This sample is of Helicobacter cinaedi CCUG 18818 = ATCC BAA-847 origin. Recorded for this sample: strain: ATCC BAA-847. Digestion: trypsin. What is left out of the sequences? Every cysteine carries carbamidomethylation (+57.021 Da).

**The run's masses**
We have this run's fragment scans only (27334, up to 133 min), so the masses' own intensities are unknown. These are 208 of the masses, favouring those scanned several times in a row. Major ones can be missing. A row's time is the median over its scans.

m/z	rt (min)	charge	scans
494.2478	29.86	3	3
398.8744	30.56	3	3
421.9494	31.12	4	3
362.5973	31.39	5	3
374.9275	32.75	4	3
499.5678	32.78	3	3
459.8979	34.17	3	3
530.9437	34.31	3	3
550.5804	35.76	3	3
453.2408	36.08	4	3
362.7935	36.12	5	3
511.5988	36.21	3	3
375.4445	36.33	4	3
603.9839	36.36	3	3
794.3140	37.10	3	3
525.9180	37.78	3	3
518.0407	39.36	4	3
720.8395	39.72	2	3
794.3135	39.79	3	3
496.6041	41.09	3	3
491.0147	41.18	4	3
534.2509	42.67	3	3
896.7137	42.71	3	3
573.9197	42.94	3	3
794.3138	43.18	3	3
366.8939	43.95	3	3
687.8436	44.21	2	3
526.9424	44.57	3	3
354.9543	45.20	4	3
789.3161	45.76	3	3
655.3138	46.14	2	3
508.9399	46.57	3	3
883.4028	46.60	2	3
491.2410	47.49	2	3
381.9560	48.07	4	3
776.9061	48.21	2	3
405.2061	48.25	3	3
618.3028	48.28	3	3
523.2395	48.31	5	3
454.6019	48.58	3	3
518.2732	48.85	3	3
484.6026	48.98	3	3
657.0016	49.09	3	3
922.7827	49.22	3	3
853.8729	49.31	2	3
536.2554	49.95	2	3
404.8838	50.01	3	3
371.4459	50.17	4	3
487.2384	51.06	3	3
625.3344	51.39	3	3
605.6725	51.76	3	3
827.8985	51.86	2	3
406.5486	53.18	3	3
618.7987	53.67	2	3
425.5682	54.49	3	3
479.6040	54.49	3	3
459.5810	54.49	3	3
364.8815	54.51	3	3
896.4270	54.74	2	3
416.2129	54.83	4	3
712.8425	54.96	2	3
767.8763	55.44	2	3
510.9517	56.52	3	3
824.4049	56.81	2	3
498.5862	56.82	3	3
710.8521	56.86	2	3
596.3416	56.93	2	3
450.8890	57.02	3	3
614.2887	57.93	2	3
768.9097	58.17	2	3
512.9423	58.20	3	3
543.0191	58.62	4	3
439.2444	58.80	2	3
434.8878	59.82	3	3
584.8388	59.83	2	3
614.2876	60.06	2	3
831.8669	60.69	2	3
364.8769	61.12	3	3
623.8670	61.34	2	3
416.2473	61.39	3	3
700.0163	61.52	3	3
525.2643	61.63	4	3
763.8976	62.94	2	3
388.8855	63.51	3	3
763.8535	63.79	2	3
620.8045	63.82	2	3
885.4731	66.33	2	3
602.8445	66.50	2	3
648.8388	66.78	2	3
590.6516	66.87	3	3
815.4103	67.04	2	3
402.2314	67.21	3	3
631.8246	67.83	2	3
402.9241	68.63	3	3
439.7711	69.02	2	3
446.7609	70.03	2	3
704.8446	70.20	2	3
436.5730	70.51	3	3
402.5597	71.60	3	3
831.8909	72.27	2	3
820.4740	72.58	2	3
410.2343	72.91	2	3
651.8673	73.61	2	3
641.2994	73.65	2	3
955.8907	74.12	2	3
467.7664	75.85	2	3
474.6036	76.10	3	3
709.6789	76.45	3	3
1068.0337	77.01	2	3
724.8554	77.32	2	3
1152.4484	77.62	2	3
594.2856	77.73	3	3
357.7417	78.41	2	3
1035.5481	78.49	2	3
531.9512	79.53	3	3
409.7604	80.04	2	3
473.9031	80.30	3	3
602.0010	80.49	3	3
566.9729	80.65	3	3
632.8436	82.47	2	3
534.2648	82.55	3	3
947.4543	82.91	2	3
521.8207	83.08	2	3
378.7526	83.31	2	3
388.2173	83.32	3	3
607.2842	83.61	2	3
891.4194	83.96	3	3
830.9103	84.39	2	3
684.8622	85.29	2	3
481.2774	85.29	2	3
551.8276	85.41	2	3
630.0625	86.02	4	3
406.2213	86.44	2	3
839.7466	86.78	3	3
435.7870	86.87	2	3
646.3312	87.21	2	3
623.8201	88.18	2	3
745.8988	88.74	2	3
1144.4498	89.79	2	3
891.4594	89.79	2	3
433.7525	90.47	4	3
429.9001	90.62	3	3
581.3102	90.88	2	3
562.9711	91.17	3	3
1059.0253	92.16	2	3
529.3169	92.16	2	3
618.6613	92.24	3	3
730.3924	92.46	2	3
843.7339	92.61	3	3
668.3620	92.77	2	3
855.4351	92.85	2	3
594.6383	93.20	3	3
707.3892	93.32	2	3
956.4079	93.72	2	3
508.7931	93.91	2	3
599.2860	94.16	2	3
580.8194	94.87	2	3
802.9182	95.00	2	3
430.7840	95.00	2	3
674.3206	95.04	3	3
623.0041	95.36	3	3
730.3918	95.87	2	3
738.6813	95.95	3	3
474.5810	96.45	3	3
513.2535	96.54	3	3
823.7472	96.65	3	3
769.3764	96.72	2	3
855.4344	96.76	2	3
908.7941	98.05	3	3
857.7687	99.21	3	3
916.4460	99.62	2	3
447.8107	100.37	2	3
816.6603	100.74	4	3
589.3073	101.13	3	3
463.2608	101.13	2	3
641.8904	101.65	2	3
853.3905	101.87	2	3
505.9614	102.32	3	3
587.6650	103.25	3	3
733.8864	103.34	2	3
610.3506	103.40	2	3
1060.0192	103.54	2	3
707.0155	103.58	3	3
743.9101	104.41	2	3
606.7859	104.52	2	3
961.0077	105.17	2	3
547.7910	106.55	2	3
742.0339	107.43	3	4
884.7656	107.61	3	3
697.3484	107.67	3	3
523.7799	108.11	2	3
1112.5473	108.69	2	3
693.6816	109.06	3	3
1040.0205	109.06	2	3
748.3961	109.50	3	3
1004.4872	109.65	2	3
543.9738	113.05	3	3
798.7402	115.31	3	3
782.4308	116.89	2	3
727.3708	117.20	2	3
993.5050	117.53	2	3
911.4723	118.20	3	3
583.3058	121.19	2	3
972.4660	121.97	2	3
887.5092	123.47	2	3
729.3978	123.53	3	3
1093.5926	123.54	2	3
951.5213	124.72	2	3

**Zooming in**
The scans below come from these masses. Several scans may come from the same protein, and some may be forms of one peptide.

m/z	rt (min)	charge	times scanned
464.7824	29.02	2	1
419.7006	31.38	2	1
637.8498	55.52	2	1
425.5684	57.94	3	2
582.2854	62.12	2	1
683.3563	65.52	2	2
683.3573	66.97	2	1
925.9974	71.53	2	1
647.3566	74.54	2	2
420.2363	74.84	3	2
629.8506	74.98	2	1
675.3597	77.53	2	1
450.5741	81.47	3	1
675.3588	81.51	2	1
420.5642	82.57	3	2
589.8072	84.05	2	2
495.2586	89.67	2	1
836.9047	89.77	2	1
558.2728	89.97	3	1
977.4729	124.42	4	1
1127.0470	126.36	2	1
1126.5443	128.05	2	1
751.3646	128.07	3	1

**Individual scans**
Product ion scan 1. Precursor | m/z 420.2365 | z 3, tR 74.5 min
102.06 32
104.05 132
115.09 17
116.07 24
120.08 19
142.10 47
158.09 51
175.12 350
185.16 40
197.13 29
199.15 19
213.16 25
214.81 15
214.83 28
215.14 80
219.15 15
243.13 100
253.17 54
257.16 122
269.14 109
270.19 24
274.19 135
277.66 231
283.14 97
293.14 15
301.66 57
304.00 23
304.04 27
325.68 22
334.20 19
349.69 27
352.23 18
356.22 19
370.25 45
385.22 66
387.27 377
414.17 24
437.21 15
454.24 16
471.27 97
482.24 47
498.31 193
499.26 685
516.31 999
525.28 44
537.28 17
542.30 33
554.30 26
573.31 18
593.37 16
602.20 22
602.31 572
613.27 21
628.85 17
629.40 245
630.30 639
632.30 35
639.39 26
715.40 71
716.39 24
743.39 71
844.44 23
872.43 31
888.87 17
Interpreted peaks:
102.06	imm(E)
104.05	imm(M)
158.09	y1-NH3
175.12	y1
185.16	int LV-CO
213.16	int LV
215.14	int LE-CO
243.13	int LE
253.17	b2-NH3
257.16	y2-NH3
270.19	b2
274.19	y2
356.22	int LEL
370.25	y3-NH3
385.22	b3
387.27	y3
471.27	a4
482.24	b4-NH3
498.31	y4-H2O
499.26	b4
516.31	y4
573.31	y9^2
602.31	a5
613.27	b5-NH3
629.40	y5
630.30	b5
743.39	b6
844.44	a7
872.43	b7
Likeliest peptide: IRDNMLELVR [secure]
Protein: Large ribosomal subunit protein uL1 (rplA, A0AAI8MNV4)

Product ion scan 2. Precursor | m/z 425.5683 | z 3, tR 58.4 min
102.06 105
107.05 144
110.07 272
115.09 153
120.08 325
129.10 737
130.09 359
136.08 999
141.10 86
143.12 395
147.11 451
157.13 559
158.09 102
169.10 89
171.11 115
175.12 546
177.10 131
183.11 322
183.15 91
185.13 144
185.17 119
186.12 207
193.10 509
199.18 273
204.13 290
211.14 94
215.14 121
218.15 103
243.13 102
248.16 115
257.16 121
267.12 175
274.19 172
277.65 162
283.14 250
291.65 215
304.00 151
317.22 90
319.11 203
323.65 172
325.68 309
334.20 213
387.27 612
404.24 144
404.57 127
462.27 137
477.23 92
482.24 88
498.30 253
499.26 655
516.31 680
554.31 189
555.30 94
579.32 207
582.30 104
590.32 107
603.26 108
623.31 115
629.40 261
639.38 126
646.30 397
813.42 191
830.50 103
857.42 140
Against scan 1, this peptide measures about 16.00 Da heavier. Recurring here: that scan's b4, y1, y2, y3, y4 and y5. Shifted by that mass: that scan's b5 to 646.30.
Interpreted peaks:
102.06	imm(E)
158.09	y1-NH3
175.12	y1
257.16	y2-NH3
274.19	y2
323.65	b5^2
387.27	y3
482.24	b4-NH3
498.30	y4-H2O
499.26	b4
516.31	y4
582.30	b5-CH4SO
629.40	y5
646.30	b5
Likeliest peptide: IRDNM(+15.99)LELVR [secure]
Protein: Large ribosomal subunit protein uL1 (rplA, A0AAI8MNV4)

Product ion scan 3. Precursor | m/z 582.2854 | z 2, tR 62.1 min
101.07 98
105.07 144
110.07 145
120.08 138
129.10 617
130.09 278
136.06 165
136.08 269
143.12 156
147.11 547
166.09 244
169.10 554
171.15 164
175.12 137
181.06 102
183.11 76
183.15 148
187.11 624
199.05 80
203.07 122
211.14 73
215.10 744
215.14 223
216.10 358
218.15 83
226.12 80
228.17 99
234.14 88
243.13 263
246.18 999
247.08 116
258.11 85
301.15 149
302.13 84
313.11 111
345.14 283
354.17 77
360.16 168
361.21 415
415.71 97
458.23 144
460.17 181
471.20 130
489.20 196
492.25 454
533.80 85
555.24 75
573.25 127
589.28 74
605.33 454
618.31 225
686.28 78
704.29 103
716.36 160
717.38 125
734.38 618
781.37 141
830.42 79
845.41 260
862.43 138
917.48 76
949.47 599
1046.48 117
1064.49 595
Interpreted peaks:
101.07	imm(Q)
129.10	y1-H2O
130.09	y1-NH3
147.11	y1
187.11	a2
203.07	int DS
215.10	b2
215.14	int EL-CO
216.10	int SQ
228.17	y2-H2O
243.13	int EL
246.18	y2
247.08	int MD
258.11	int QE
302.13	b3
345.14	int SQE
360.16	int LMD
361.21	y3
458.23	int SQEL
460.17	int DSQE
489.20	int ELMD
492.25	y4
605.33	y5
716.36	y6-H2O
734.38	y6
845.41	y7-NH3
862.43	y7
949.47	y8
1046.48	y9-H2O
1064.49	y9
Likeliest peptide: VDSQELMDVK [secure]
Protein: Large ribosomal subunit protein uL1 (rplA, A0AAI8MNV4)

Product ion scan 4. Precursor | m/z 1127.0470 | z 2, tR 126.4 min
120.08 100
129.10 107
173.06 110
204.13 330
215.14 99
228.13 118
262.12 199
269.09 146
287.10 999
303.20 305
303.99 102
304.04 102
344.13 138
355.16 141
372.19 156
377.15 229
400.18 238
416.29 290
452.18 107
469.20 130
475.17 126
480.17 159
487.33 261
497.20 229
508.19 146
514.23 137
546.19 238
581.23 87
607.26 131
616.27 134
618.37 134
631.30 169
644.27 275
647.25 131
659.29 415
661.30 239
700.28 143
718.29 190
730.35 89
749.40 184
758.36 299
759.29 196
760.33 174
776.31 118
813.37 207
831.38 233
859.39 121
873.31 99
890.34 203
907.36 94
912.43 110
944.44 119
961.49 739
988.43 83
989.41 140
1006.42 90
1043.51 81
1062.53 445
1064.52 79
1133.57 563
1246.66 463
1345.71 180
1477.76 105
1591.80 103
Interpreted peaks:
120.08	imm(F)
129.10	y1-H2O
173.06	b2
204.13	y2
228.13	int NI
262.12	int NF
269.09	b3-H2O
287.10	b3
303.20	y3
344.13	int PDM
372.19	a4
377.15	int NFD
400.18	b4
416.29	y4
475.17	int PDMM
487.33	y5
497.20	b5-NH3
508.19	int NFDM
514.23	b5
618.37	y6
644.27	b6-NH3
659.29	int PDMMAL
661.30	b6
749.40	y7
759.29	b7-NH3
776.31	b7
890.34	b8-NH3
907.36	b8
944.44	y9-NH3
961.49	y9
988.43	b9-H2O
989.41	b9-NH3
1006.42	b9
1062.53	y10
1133.57	y11
1246.66	y12
1345.71	y13
1591.80	y15
Likeliest peptide: N(+0.98)GNINFDMVIATPDMMALVGK picked at isotope +1 [probable] or NGN(+0.98)INFDMVIATPDMMALVGK picked at isotope +1 [outside chance]
Protein: Large ribosomal subunit protein uL1 (rplA, A0AAI8MNV4)

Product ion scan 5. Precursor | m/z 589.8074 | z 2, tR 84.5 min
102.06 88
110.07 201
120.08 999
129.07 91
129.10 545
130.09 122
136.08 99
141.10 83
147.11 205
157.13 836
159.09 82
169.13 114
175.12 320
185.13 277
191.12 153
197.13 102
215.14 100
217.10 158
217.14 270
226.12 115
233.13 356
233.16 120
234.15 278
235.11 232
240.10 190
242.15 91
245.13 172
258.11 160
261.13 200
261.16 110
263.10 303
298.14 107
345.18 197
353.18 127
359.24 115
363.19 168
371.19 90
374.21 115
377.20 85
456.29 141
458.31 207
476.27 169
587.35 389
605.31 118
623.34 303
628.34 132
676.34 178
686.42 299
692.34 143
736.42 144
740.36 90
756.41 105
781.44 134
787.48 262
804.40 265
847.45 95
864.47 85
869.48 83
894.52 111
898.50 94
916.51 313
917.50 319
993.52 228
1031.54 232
Interpreted peaks:
102.06	imm(E)
120.08	imm(F)
175.12	y1
235.11	a2
263.10	b2
359.24	y3
458.31	y4
587.35	y5
686.42	y6
898.50	y8-H2O
916.51	y8
1031.54	y9
Likeliest peptide: FDETVEVALR [secure]
Protein: Large ribosomal subunit protein uL1 (rplA, A0AAI8MNV4)
Likely interfering peptide: AIEQIFIESK/2 at m/z 589.33, with y1 147.11, b2 185.13, y2 234.15, y3 363.19, y4 476.27, y5 623.34, y6 736.42, y8 993.52

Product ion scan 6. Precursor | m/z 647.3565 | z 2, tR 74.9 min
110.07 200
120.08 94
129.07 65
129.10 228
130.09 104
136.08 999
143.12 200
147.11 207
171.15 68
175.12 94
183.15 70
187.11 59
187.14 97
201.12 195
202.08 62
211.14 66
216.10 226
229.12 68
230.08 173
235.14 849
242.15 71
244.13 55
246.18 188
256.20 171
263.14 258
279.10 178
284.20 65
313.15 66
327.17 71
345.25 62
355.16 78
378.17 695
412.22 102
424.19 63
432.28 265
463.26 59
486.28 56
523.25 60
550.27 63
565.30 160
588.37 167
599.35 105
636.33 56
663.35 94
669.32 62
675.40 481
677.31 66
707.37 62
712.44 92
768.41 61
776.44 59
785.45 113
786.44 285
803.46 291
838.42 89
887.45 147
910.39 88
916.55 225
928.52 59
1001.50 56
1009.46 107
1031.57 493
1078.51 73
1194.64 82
Interpreted peaks:
129.10	y1-H2O
130.09	y1-NH3
136.08	imm(Y)
147.11	y1
187.11	int VS
201.12	int DI-CO
216.10	int QS
229.12	int DI
235.14	a2
242.15	int IQ
244.13	int SGV
246.18	y2
263.14	b2
279.10	int YD
345.25	y3
378.17	b3
432.28	y4
588.37	y6
675.40	y7
785.45	y8-H2O
786.44	y8-NH3
803.46	y8
916.55	y9
1031.57	y10
1194.64	y11
Likeliest peptide: VYDIQSGVSVVK [secure]
Protein: Large ribosomal subunit protein uL1 (rplA, A0AAI8MNV4)

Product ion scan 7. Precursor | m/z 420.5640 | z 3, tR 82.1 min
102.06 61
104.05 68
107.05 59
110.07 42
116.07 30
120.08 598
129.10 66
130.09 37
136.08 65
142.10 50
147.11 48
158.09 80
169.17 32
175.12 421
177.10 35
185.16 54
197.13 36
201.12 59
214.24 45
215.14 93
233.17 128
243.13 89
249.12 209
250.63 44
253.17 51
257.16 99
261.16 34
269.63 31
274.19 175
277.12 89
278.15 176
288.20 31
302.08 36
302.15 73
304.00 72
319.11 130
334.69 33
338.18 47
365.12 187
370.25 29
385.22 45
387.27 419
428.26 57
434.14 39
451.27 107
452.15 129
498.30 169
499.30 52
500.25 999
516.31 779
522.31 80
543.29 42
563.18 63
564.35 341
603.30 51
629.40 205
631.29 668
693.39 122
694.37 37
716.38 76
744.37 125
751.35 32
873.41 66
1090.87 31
Compared with scan 1, the neutral mass is about 0.98 Da heavier. Shared peaks include that scan's b3, y1, y2, y3, y4 and y5. Moved by the same mass: that scan's b4 to 500.25, b5 to 631.29, b6 to 744.37, b7 to 873.41.
Interpreted peaks:
102.06	imm(E)
104.05	imm(M)
158.09	y1-NH3
175.12	y1
215.14	int LE-CO
243.13	int LE
250.63	b4^2
253.17	b2-NH3
257.16	y2-NH3
274.19	y2
385.22	b3
387.27	y3
498.30	y4-H2O
500.25	b4
516.31	y4
543.29	b9^2
603.30	a5
629.40	y5
631.29	b5
716.38	a6
744.37	b6
873.41	b7
Likeliest peptide: IRDN(+0.98)MLELVR [secure]
Protein: Large ribosomal subunit protein uL1 (rplA, A0AAI8MNV4)

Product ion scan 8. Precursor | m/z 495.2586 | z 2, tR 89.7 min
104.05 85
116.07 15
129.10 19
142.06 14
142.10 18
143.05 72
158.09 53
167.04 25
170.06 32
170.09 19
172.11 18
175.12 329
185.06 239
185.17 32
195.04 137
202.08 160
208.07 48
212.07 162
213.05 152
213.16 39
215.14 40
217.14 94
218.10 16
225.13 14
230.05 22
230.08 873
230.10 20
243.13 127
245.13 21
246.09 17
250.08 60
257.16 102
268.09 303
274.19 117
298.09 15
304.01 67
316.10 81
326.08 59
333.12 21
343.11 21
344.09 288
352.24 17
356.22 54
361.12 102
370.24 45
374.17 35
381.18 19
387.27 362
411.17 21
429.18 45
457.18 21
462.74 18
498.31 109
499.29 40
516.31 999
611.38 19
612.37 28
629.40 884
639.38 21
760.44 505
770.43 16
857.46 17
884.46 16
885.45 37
Against scan 1, the neutral mass is about 269.19 Da lighter. Shared peaks include that scan's y1, y2, y3, y4 and y5. Shifted by that mass: that scan's b4 to 230.08 (b2 here), b5 to 361.12 (b3 here).
Interpreted peaks:
104.05	imm(M)
158.09	y1-NH3
175.12	y1
185.17	int LV-CO
202.08	a2
212.07	b2-H2O
213.05	b2-NH3
213.16	int LV
215.14	int LE-CO
217.14	int ML-CO
218.10	int NM-CO
225.13	int LE-H2O
230.08	b2
243.13	int LE
245.13	int ML
246.09	int NM
257.16	y2-NH3
274.19	y2
333.12	a3
343.11	b3-H2O
344.09	b3-NH3
356.22	int LEL
361.12	b3
370.24	y3-NH3
374.17	int MLE
387.27	y3
457.18	b4-NH3
498.31	y4-H2O
499.29	y4-NH3
516.31	y4
611.38	y5-H2O
612.37	y5-NH3
629.40	y5
760.44	y6
Likeliest peptide: DNMLELVR [secure]
Protein: Large ribosomal subunit protein uL1 (rplA, A0AAI8MNV4)

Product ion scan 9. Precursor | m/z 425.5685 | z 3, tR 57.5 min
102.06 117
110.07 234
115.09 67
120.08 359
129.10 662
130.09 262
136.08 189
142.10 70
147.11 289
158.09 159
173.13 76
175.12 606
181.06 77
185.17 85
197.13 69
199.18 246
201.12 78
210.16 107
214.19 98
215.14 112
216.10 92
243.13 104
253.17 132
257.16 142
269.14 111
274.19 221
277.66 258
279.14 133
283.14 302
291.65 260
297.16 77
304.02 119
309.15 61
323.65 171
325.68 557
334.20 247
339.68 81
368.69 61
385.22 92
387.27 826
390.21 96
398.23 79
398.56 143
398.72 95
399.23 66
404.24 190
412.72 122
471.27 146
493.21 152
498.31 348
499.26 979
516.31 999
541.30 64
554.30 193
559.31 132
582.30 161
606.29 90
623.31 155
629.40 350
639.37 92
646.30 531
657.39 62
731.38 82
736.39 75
The same precursor as scan 2. Shared peaks include scan 2's b4, b5, b5^2, y1, y2, y3, y4 and y5.
Interpreted peaks:
102.06	imm(E)
158.09	y1-NH3
175.12	y1
215.14	int LE-CO
243.13	int LE
253.17	b2-NH3
257.16	y2-NH3
274.19	y2
323.65	b5^2
385.22	b3
387.27	y3
404.24	p-CH4SO^3
471.27	a4
498.31	y4-H2O
499.26	b4
516.31	y4
582.30	b5-CH4SO
629.40	y5
646.30	b5
Likeliest peptide: IRDNM(+15.99)LELVR [secure]
Protein: Large ribosomal subunit protein uL1 (rplA, A0AAI8MNV4)

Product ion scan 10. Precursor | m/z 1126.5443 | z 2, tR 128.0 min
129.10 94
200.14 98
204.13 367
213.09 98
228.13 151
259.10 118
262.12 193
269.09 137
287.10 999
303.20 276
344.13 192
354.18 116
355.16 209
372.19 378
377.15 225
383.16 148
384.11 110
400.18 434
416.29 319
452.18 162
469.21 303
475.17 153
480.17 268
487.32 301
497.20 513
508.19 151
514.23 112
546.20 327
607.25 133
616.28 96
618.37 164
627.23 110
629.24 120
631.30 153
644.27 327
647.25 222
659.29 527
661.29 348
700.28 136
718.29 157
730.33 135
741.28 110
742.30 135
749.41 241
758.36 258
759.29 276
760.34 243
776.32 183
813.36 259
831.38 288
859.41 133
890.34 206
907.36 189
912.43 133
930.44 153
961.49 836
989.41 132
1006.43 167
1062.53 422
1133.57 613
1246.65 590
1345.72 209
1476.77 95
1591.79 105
Interpreted peaks:
129.10	y1-H2O
200.14	int NI-CO
204.13	y2
213.09	int PD
228.13	int NI
259.10	a3
262.12	int NF
269.09	b3-H2O
287.10	b3
303.20	y3
344.13	int PDM
372.19	a4
377.15	int NFD
383.16	b4-NH3
400.18	b4
416.29	y4
475.17	int PDMM
487.32	y5
497.20	b5-NH3
508.19	int NFDM
514.23	b5
618.37	y6
644.27	b6-NH3
659.29	int PDMMAL
661.29	b6
749.41	y7
759.29	b7-NH3
776.32	b7
890.34	b8-NH3
907.36	b8
961.49	y9
989.41	b9-NH3
1006.43	b9
1062.53	y10
1133.57	y11
1246.65	y12
1345.72	y13
1476.77	y14
1591.79	y15
Likeliest peptide: N(+0.98)GNINFDMVIATPDMMALVGK [uncertain] or NGN(+0.98)INFDMVIATPDMMALVGK [outside chance]
Localization is not certain.
Protein: Large ribosomal subunit protein uL1 (rplA, A0AAI8MNV4)

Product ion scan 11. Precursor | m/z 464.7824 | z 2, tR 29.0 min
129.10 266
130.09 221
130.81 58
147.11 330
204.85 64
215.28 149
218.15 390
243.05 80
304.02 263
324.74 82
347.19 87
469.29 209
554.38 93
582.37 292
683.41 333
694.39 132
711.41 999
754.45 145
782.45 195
Interpreted peaks:
129.10	y1-H2O
130.09	y1-NH3
147.11	y1
218.15	y2
347.19	y3
469.29	b4
554.38	a5
582.37	b5
683.41	a6
694.39	b6-NH3
711.41	b6
754.45	a7
782.45	b7
Likeliest peptide: RLQALEAK [secure]
Protein: Large ribosomal subunit protein uL1 (rplA, A0AAI8MNV4)

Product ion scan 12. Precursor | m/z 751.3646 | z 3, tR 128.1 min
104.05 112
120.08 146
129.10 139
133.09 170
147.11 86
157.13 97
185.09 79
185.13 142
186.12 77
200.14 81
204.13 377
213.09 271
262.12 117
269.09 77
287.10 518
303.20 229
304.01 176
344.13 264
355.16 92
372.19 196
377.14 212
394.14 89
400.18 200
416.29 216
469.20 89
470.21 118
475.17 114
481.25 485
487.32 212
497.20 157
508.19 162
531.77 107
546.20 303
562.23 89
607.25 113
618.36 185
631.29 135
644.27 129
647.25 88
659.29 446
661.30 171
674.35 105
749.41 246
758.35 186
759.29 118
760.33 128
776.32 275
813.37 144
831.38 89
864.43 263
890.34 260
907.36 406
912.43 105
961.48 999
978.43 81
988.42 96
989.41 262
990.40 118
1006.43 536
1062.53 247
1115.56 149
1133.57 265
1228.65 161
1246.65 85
Interpreted peaks:
104.05	imm(M)
120.08	imm(F)
129.10	y1-H2O
147.11	y1
157.13	int IA-CO
185.09	int PD-CO
185.13	int IA
186.12	y2-H2O
204.13	y2
213.09	int PD
262.12	int NF
269.09	b3-H2O
287.10	b3
303.20	y3
344.13	int PDM
372.19	a4
377.14	int NFD
394.14	int FDM
400.18	b4
416.29	y4
475.17	int PDMM
481.25	y9^2
487.32	y5
497.20	b5-NH3
508.19	int NFDM
531.77	y10^2
618.36	y6
644.27	b6-NH3
659.29	int PDMMAL
661.30	b6
749.41	y7
759.29	b7-NH3
776.32	b7
864.43	y8
890.34	b8-NH3
907.36	b8
961.48	y9
978.43	a9
988.42	b9-H2O
989.41	b9-NH3
1006.43	b9
1062.53	y10
1115.56	y11-H2O
1133.57	y11
1228.65	y12-H2O
1246.65	y12
Likeliest peptide: N(+0.98)GNINFDMVIATPDMMALVGK [uncertain] or NGN(+0.98)INFDMVIATPDMMALVGK [uncertain]
Localization is not certain.
Protein: Large ribosomal subunit protein uL1 (rplA, A0AAI8MNV4)

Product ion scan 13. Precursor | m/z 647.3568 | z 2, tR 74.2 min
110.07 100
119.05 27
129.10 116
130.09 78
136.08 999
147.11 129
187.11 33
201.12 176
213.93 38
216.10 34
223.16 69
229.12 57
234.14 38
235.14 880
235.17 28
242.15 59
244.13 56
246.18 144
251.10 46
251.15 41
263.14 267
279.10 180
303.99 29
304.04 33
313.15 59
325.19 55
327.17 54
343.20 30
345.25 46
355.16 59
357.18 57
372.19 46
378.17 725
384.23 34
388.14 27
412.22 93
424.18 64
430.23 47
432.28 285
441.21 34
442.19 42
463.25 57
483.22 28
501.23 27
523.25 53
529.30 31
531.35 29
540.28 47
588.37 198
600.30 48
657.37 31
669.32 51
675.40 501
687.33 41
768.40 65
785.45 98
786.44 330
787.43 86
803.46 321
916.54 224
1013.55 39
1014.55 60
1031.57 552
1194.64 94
Same precursor as scan 6. Shared peaks include that scan's y3, y4, y6, y7, y8, y9, y10 and y11.
Interpreted peaks:
129.10	y1-H2O
130.09	y1-NH3
136.08	imm(Y)
147.11	y1
187.11	int VS
201.12	int DI-CO
216.10	int QS
229.12	int DI
235.14	a2
242.15	int IQ
244.13	int SGV
246.18	y2
251.10	int YD-CO
263.14	b2
279.10	int YD
343.20	int GVSV
345.25	y3
357.18	int DIQ
372.19	int QSGV
378.17	b3
432.28	y4
531.35	y5
588.37	y6
675.40	y7
785.45	y8-H2O
786.44	y8-NH3
803.46	y8
916.54	y9
1014.55	y10-NH3
1031.57	y10
1194.64	y11
Likeliest peptide: VYDIQSGVSVVK [secure]
Protein: Large ribosomal subunit protein uL1 (rplA, A0AAI8MNV4)

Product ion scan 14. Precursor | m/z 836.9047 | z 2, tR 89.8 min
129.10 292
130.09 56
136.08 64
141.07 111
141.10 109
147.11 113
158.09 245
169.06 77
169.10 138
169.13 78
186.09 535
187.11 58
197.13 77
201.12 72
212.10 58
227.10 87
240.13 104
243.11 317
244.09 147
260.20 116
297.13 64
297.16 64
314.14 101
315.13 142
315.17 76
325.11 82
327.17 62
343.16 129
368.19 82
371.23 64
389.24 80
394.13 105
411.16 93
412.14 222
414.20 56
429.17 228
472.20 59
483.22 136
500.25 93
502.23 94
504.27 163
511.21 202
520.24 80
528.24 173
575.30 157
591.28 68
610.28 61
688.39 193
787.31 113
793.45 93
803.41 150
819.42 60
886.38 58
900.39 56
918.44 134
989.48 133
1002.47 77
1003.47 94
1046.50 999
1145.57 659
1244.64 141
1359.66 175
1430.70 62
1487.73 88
Interpreted peaks:
129.10	y1-H2O
130.09	y1-NH3
147.11	y1
158.09	a2
169.06	b2-NH3
186.09	b2
243.11	b3
244.09	int GAD
260.20	y2
314.14	b4
315.13	int AGAD
343.16	int GADV
371.23	y3-H2O
389.24	y3
411.16	b5-H2O
412.14	b5-NH3
429.17	b5
500.25	a6
504.27	y4
511.21	b6-NH3
528.24	b6
575.30	y5
610.28	b7-NH3
688.39	y6
803.41	y7
918.44	y8
989.48	y9
1046.50	y10
1145.57	y11
1244.64	y12
1359.66	y13
1430.70	y14
1487.73	y15
Likeliest peptide: NAGADVVGADDLADEIK [secure]
Protein: Large ribosomal subunit protein uL1 (rplA, A0AAI8MNV4)

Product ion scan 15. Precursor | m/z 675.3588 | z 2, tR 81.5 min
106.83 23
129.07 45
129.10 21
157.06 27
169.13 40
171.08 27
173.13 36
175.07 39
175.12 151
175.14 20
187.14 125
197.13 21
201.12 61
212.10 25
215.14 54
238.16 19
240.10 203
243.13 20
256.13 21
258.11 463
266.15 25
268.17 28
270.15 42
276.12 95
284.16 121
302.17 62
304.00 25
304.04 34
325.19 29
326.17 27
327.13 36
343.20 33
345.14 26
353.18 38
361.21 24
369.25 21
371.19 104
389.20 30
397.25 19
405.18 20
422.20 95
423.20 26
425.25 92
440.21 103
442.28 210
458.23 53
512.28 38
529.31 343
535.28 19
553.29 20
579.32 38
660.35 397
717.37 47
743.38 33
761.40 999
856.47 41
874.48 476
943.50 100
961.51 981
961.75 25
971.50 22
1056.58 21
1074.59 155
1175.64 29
Interpreted peaks:
157.06	b2-H2O
173.13	int LS-CO
175.07	b2
175.12	y1
187.14	int TL-CO
197.13	int TL-H2O
201.12	int LS
215.14	int TL
256.13	int SPA
258.11	b3-H2O
268.17	int PAV
276.12	b3
284.16	int STL-H2O
302.17	int STL
361.21	a4
371.19	b4-H2O
389.20	b4
425.25	y4-NH3
442.28	y4
458.23	b5-H2O
512.28	y5-NH3
529.31	y5
579.32	y11-H2O^2
660.35	y6
743.38	y7-H2O
761.40	y7
856.47	y8-H2O
874.48	y8
943.50	y9-H2O
961.51	y9
1074.59	y10
1175.64	y11
Likeliest peptide: SSTLSLTMSPAVR [secure]
Protein: Large ribosomal subunit protein uL1 (rplA, A0AAI8MNV4)

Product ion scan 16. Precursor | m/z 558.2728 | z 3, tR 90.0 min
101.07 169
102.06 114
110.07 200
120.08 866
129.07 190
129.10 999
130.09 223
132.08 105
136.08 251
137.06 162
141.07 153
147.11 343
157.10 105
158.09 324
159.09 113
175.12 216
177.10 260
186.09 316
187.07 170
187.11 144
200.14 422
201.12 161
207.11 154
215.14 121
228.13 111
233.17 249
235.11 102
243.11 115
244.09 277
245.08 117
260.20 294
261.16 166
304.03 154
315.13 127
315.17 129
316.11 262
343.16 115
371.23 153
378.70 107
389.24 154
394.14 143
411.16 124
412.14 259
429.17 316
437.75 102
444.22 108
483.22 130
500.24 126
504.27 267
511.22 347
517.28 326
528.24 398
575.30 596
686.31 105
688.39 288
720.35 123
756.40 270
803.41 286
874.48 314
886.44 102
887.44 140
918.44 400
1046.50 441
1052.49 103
Same neutral mass as scan 14, in a different charge state and at about the same time. Shared peaks include that scan's y2, y3, y4, y5, y6, y7, y8 and y10.
Interpreted peaks:
102.06	imm(E)
129.10	y1-H2O
130.09	y1-NH3
147.11	y1
158.09	a2
186.09	b2
228.13	int VGA
243.11	b3
244.09	int GAD
260.20	y2
315.13	int AGAD
316.11	int ADE
343.16	int GADV
371.23	y3-H2O
389.24	y3
411.16	b5-H2O
429.17	b5
500.24	a6
504.27	y4
511.22	b6-NH3
528.24	b6
575.30	y5
688.39	y6
803.41	y7
918.44	y8
1046.50	y10
Likeliest peptide: NAGADVVGADDLADEIK [secure]
Protein: Large ribosomal subunit protein uL1 (rplA, A0AAI8MNV4)

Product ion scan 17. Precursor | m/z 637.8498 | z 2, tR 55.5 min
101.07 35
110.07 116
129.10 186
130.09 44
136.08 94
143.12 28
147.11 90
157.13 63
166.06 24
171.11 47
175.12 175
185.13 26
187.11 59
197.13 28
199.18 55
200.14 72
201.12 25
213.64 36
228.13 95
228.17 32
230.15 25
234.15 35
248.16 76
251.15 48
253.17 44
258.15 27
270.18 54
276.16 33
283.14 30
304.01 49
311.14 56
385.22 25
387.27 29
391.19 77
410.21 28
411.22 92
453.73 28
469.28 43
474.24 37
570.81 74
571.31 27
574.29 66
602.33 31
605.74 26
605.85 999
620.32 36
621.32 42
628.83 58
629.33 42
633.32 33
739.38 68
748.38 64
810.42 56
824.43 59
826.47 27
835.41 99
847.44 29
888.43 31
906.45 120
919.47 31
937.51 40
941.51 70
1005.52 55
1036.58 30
Same neutral mass as scan 9, in a different charge state, but 2 min earlier. Shared peaks include that scan's b3, y1 and y3.
Interpreted peaks:
175.12	y1
253.17	b2-NH3
385.22	b3
387.27	y3
605.85	p-CH4SO^2
824.43	b7-CH4SO
888.43	b7
937.51	b8-CH4SO
941.51	y8-CH4SO
1036.58	b9-CH4SO
Likeliest peptide: IRDNM(+15.99)LELVR [probable]
Protein: Large ribosomal subunit protein uL1 (rplA, A0AAI8MNV4)

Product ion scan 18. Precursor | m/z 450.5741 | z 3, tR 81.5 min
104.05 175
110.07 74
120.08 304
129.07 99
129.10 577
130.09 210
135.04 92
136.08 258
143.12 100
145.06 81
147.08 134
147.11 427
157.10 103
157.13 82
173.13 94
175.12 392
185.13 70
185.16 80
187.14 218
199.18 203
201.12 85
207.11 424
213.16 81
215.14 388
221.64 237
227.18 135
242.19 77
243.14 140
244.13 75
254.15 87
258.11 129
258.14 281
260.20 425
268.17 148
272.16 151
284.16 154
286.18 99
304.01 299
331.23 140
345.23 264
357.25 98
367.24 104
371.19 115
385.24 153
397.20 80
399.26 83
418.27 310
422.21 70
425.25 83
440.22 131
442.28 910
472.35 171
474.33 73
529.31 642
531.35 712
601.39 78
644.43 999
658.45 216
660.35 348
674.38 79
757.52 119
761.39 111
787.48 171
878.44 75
The same neutral mass as scan 15, at another charge and at about the same time. Shared peaks include that scan's y1, y4, y5, y6 and y7.
Interpreted peaks:
104.05	imm(M)
147.08	a2
175.12	y1
221.64	y4^2
258.11	b3-H2O
268.17	int PAV
345.23	y3
371.19	b4-H2O
425.25	y4-NH3
442.28	y4
529.31	y5
660.35	y6
761.39	y7
Likeliest peptide: SSTLSLTMSPAVR [secure]
Protein: Large ribosomal subunit protein uL1 (rplA, A0AAI8MNV4)
Likely interfering peptide: VASLLSLAK/2 at m/z 451.29, with y1 147.11, b3 258.14, y3 331.23, y4 418.27, y5 531.35, y6 644.43

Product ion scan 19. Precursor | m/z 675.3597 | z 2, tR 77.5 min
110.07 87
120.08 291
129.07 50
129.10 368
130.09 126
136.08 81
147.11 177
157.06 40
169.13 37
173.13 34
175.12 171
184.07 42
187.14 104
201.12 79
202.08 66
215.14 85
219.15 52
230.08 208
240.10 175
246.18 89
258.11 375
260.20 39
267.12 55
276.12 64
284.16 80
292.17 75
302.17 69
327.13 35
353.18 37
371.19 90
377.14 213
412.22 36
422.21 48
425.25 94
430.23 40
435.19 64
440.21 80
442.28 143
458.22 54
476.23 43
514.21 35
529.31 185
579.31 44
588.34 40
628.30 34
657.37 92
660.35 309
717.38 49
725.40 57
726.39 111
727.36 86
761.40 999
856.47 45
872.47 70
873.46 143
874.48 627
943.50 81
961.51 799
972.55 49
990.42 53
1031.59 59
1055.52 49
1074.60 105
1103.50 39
Same precursor as scan 15, but 4 min earlier. Shared peaks include that scan's y1, y4, y5, y6, y7, y8, y9 and y10.
Interpreted peaks:
157.06	b2-H2O
173.13	int LS-CO
175.12	y1
187.14	int TL-CO
201.12	int LS
215.14	int TL
258.11	b3-H2O
276.12	b3
284.16	int STL-H2O
302.17	int STL
371.19	b4-H2O
425.25	y4-NH3
442.28	y4
458.22	b5-H2O
476.23	b5
529.31	y5
660.35	y6
761.40	y7
856.47	y8-H2O
874.48	y8
943.50	y9-H2O
961.51	y9
1074.60	y10
Likeliest peptide: SSTLSLTMSPAVR [secure]
Protein: Large ribosomal subunit protein uL1 (rplA, A0AAI8MNV4)
Likely interfering peptide: NDFVFHNDLVK/2 at m/z 674.34, with y1 147.11, b2 230.08, y2 246.18, b3 377.14, y5 588.34, y6 725.40, y7 872.47

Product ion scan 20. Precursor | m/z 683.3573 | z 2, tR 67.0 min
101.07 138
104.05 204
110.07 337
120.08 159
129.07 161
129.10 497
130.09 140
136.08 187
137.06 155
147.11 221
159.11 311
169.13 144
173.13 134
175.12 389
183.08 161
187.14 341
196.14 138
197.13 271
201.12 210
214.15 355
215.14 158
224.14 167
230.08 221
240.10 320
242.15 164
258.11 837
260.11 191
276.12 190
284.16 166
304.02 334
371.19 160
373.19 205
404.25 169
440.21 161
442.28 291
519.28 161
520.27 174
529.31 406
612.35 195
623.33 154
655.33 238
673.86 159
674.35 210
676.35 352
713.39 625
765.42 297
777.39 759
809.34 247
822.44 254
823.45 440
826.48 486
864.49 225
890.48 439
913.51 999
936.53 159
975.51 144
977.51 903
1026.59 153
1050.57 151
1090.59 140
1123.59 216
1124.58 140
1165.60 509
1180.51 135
Against scan 19, this peptide measures about 16.00 Da heavier. Shared peaks include scan 19's b3, y1, y4 and y5. Shifted by that mass: scan 19's y6 to 676.35, y7 to 777.39, y8 to 890.48, y9 to 977.51, y10 to 1090.59.
Interpreted peaks:
104.05	imm(M)
175.12	y1
258.11	b3-H2O
276.12	b3
371.19	b4-H2O
442.28	y4
529.31	y5
674.35	p-H2O^2
676.35	y6
713.39	y7-CH4SO
777.39	y7
826.48	y8-CH4SO
890.48	y8
913.51	y9-CH4SO
977.51	y9
1026.59	y10-CH4SO
1090.59	y10
Likeliest peptide: SSTLSLTM(+15.99)SPAVR [secure]
Protein: Large ribosomal subunit protein uL1 (rplA, A0AAI8MNV4)
Likely interfering peptide: QLMQVFVDKEK/2 at m/z 682.87, with y1 147.11, b2 242.15, b3 373.19, y3 404.25, y4 519.28, y6 765.42, y7 864.49

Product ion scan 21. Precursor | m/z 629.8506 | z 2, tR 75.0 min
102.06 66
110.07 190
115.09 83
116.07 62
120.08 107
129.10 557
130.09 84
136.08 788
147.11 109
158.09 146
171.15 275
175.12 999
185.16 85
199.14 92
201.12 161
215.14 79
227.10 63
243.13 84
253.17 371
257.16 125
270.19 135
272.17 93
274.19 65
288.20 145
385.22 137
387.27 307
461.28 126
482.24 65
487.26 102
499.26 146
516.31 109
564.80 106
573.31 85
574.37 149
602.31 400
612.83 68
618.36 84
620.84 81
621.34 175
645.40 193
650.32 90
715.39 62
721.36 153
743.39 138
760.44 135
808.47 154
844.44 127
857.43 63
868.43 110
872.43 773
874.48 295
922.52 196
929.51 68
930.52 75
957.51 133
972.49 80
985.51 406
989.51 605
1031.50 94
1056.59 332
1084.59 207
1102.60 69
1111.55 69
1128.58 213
The same neutral mass as scan 1, in a different charge state and at about the same time. Recurring here: scan 1's b4, b6, b7, y1, y2, y3, y4 and y9^2.
Interpreted peaks:
102.06	imm(E)
158.09	y1-NH3
175.12	y1
215.14	int LE-CO
243.13	int LE
253.17	b2-NH3
257.16	y2-NH3
270.19	b2
274.19	y2
385.22	b3
387.27	y3
482.24	b4-NH3
487.26	int MLEL
499.26	b4
516.31	y4
564.80	y9-NH3^2
573.31	y9^2
620.84	p-H2O^2
621.34	p-NH3^2
743.39	b6
760.44	y6
844.44	a7
872.43	b7
874.48	y7
972.49	y8-NH3
985.51	b8
989.51	y8
1056.59	a9
1084.59	b9
1128.58	y9-NH3
Likeliest peptide: IRDNMLELVR [secure]
Protein: Large ribosomal subunit protein uL1 (rplA, A0AAI8MNV4)

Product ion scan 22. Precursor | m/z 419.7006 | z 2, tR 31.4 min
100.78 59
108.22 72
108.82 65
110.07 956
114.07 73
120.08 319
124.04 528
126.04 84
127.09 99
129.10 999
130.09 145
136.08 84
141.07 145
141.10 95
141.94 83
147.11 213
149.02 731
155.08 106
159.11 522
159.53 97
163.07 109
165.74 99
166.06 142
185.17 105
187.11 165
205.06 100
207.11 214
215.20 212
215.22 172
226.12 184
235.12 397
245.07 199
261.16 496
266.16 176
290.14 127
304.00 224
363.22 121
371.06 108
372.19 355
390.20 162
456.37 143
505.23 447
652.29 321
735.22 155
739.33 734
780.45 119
Interpreted peaks:
120.08	imm(F)
129.10	y1-H2O
130.09	y1-NH3
147.11	y1
159.11	a2
187.11	b2
261.16	y2
372.19	y3-H2O
390.20	y3
505.23	y4
652.29	y5
739.33	y6
Likeliest peptide: VSFDENK [secure]
Protein: Large ribosomal subunit protein uL1 (rplA, A0AAI8MNV4)

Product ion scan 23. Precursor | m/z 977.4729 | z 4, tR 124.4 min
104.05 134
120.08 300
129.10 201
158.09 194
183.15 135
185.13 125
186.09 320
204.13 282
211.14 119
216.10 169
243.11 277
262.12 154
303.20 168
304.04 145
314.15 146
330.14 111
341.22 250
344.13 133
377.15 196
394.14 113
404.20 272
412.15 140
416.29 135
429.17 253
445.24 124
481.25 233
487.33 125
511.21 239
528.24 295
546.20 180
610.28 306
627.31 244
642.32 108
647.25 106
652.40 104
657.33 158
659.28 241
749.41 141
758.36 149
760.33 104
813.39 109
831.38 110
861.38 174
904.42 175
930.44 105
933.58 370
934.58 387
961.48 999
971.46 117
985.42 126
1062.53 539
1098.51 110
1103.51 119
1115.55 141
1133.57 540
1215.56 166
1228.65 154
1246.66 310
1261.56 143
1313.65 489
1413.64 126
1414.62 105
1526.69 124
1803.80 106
Interpreted peaks:
104.05	imm(M)
120.08	imm(F)
129.10	y1-H2O
158.09	a2
185.13	int LA
186.09	b2
204.13	y2
243.11	b3
262.12	int NF
303.20	y3
314.15	b4
341.22	int ALVG
344.13	int PDM
377.15	int NFD
412.15	b5-NH3
416.29	y4
429.17	b5
481.25	y9^2
487.33	y5
511.21	b6-NH3
528.24	b6
546.20	int PDMMA
610.28	b7-NH3
627.31	b7
749.41	y7
961.48	y9
985.42	b11
1062.53	y10
1098.51	b12
1115.55	y11-H2O
1133.57	y11
1215.56	b24^2
1228.65	y12-H2O
1246.66	y12
1526.69	b16
Likeliest peptide: NAGADVVGADDLADEIKN(+0.98)GNINFDMVIATPDMMALVGK picked at isotope +1 [uncertain] or NAGADVVGADDLADEIKNGN(+0.98)INFDMVIATPDMMALVGK picked at isotope +1 [outside chance] or NAGADVVGADDLADEIKNGNIN(+0.98)FDMVIATPDMMALVGK picked at isotope +1 [outside chance]
Protein: Large ribosomal subunit protein uL1 (rplA, A0AAI8MNV4)

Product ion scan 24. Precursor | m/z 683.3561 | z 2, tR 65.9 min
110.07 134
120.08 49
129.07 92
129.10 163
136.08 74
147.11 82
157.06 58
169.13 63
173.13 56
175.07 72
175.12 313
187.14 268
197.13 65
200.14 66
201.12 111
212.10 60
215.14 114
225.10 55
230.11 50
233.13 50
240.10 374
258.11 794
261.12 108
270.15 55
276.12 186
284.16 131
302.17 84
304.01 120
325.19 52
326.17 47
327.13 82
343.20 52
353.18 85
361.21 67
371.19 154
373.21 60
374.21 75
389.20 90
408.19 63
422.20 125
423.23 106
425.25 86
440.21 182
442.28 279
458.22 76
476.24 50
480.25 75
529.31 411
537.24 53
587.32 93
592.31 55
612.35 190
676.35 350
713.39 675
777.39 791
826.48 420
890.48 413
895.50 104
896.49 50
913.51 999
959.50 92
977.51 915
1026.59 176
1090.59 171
Same precursor as scan 20. The peaks in common include scan 20's y1, y4, y5, y6, y7, y8, y9 and y10.
Interpreted peaks:
157.06	b2-H2O
173.13	int LS-CO
175.07	b2
175.12	y1
187.14	int TL-CO
197.13	int TL-H2O
201.12	int LS
215.14	int TL
258.11	b3-H2O
276.12	b3
284.16	int STL-H2O
302.17	int STL
361.21	a4
371.19	b4-H2O
389.20	b4
425.25	y4-NH3
442.28	y4
458.22	b5-H2O
476.24	b5
480.25	y9-H2O^2
529.31	y5
587.32	y11-H2O^2
612.35	y6-CH4SO
676.35	y6
713.39	y7-CH4SO
777.39	y7
826.48	y8-CH4SO
890.48	y8
913.51	y9-CH4SO
959.50	y9-H2O
977.51	y9
1026.59	y10-CH4SO
1090.59	y10
Likeliest peptide: SSTLSLTM(+15.99)SPAVR [secure]
Protein: Large ribosomal subunit protein uL1 (rplA, A0AAI8MNV4)

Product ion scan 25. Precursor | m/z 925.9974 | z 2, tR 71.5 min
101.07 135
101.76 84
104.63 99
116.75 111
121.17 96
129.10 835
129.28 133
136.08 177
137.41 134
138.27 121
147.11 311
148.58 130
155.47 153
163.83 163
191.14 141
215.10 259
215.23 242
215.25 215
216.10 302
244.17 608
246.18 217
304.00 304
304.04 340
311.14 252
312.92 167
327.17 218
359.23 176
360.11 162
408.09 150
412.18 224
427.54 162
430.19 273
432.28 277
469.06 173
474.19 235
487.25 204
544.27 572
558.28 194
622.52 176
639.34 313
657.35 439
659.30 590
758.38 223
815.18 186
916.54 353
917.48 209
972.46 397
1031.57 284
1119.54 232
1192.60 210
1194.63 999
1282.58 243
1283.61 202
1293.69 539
Against scan 13, this peptide measures about 557.28 Da heavier. Shared peaks include that scan's y1, y2, y4, y9, y10 and y11.
Interpreted peaks:
101.07	imm(Q)
129.10	y1-H2O
136.08	imm(Y)
147.11	y1
215.10	b2
246.18	y2
412.18	b4-H2O
430.19	b4
432.28	y4
558.28	b5
639.34	b6-H2O
657.35	b6
916.54	y9
917.48	p-NH3^2
1031.57	y10
1194.63	y11
1293.69	y12
Likeliest peptide: VDSQKVYDIQSGVSVVK [secure]
Protein: Large ribosomal subunit protein uL1 (rplA, A0AAI8MNV4)

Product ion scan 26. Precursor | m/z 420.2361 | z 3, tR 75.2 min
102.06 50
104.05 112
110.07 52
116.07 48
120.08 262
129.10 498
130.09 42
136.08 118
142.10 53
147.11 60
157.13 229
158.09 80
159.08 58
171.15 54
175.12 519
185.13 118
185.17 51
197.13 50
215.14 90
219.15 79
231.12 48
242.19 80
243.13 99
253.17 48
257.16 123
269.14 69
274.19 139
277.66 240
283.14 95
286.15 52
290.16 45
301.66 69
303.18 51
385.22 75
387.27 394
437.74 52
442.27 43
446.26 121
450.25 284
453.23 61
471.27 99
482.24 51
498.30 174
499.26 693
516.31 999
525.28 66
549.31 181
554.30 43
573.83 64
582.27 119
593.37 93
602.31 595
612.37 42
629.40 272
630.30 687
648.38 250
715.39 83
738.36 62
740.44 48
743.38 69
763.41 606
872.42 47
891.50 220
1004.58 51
Same neutral mass as scan 21, in a different charge state and at about the same time. The peaks in common include that scan's b3, b4, b6, b7, y1, y2, y3 and y4.
Interpreted peaks:
102.06	imm(E)
104.05	imm(M)
158.09	y1-NH3
175.12	y1
215.14	int LE-CO
243.13	int LE
253.17	b2-NH3
257.16	y2-NH3
274.19	y2
385.22	b3
387.27	y3
437.74	y7^2
471.27	a4
482.24	b4-NH3
498.30	y4-H2O
499.26	b4
516.31	y4
602.31	a5
612.37	y5-NH3
629.40	y5
630.30	b5
715.39	a6
743.38	b6
872.42	b7
Likeliest peptide: IRDNMLELVR [secure]
Protein: Large ribosomal subunit protein uL1 (rplA, A0AAI8MNV4)
Likely interfering peptide: IAALKDVVFQR/3 at m/z 420.59, with b2 185.13, y2 303.18, y3 450.25, y4 549.31, y5 648.38, y6 763.41, y7 891.50, y8 1004.58

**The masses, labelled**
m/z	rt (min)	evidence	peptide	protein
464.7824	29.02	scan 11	RLQALEAK	rplA
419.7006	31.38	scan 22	VSFDENK	rplA
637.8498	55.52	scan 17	IRDNM(+15.99)LELVR	rplA
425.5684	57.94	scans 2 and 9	IRDNM(+15.99)LELVR	rplA
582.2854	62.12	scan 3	VDSQELMDVK	rplA
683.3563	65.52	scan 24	SSTLSLTM(+15.99)SPAVR	rplA
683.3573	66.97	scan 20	SSTLSLTM(+15.99)SPAVR	rplA
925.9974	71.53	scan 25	VDSQKVYDIQSGVSVVK	rplA
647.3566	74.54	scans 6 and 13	VYDIQSGVSVVK	rplA
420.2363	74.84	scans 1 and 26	IRDNMLELVR	rplA
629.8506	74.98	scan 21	IRDNMLELVR	rplA
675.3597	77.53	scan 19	SSTLSLTMSPAVR	rplA
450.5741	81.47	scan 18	SSTLSLTMSPAVR	rplA
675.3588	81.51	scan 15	SSTLSLTMSPAVR	rplA
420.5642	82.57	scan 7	IRDN(+0.98)MLELVR	rplA
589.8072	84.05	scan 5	FDETVEVALR	rplA
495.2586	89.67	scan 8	DNMLELVR	rplA
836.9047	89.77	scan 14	NAGADVVGADDLADEIK	rplA
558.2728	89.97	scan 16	NAGADVVGADDLADEIK	rplA
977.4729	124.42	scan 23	NAGADVVGADDLADEIKN(+0.98)GNINFDMVIATPDMMALVGK picked at isotope +1 (uncertain)	rplA
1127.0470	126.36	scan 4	N(+0.98)GNINFDMVIATPDMMALVGK picked at isotope +1	rplA
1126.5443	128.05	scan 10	N(+0.98)GNINFDMVIATPDMMALVGK (site uncertain)	rplA
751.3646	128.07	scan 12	N(+0.98)GNINFDMVIATPDMMALVGK (site uncertain)	rplA

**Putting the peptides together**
- Scans 1, 2, 3, 4, 5, 6, 7, 8, 9, 10, 11, 12, 13, 14, 15, 16, 17, 18, 19, 20, 21, 22, 23, 24, 25 and 26: 12 peptides of Large ribosomal subunit protein uL1 (rplA, A0AAI8MNV4). These scans cover residues 8-32, 39-48, 90-127, 179-195 and 212-234 of its 234 residues.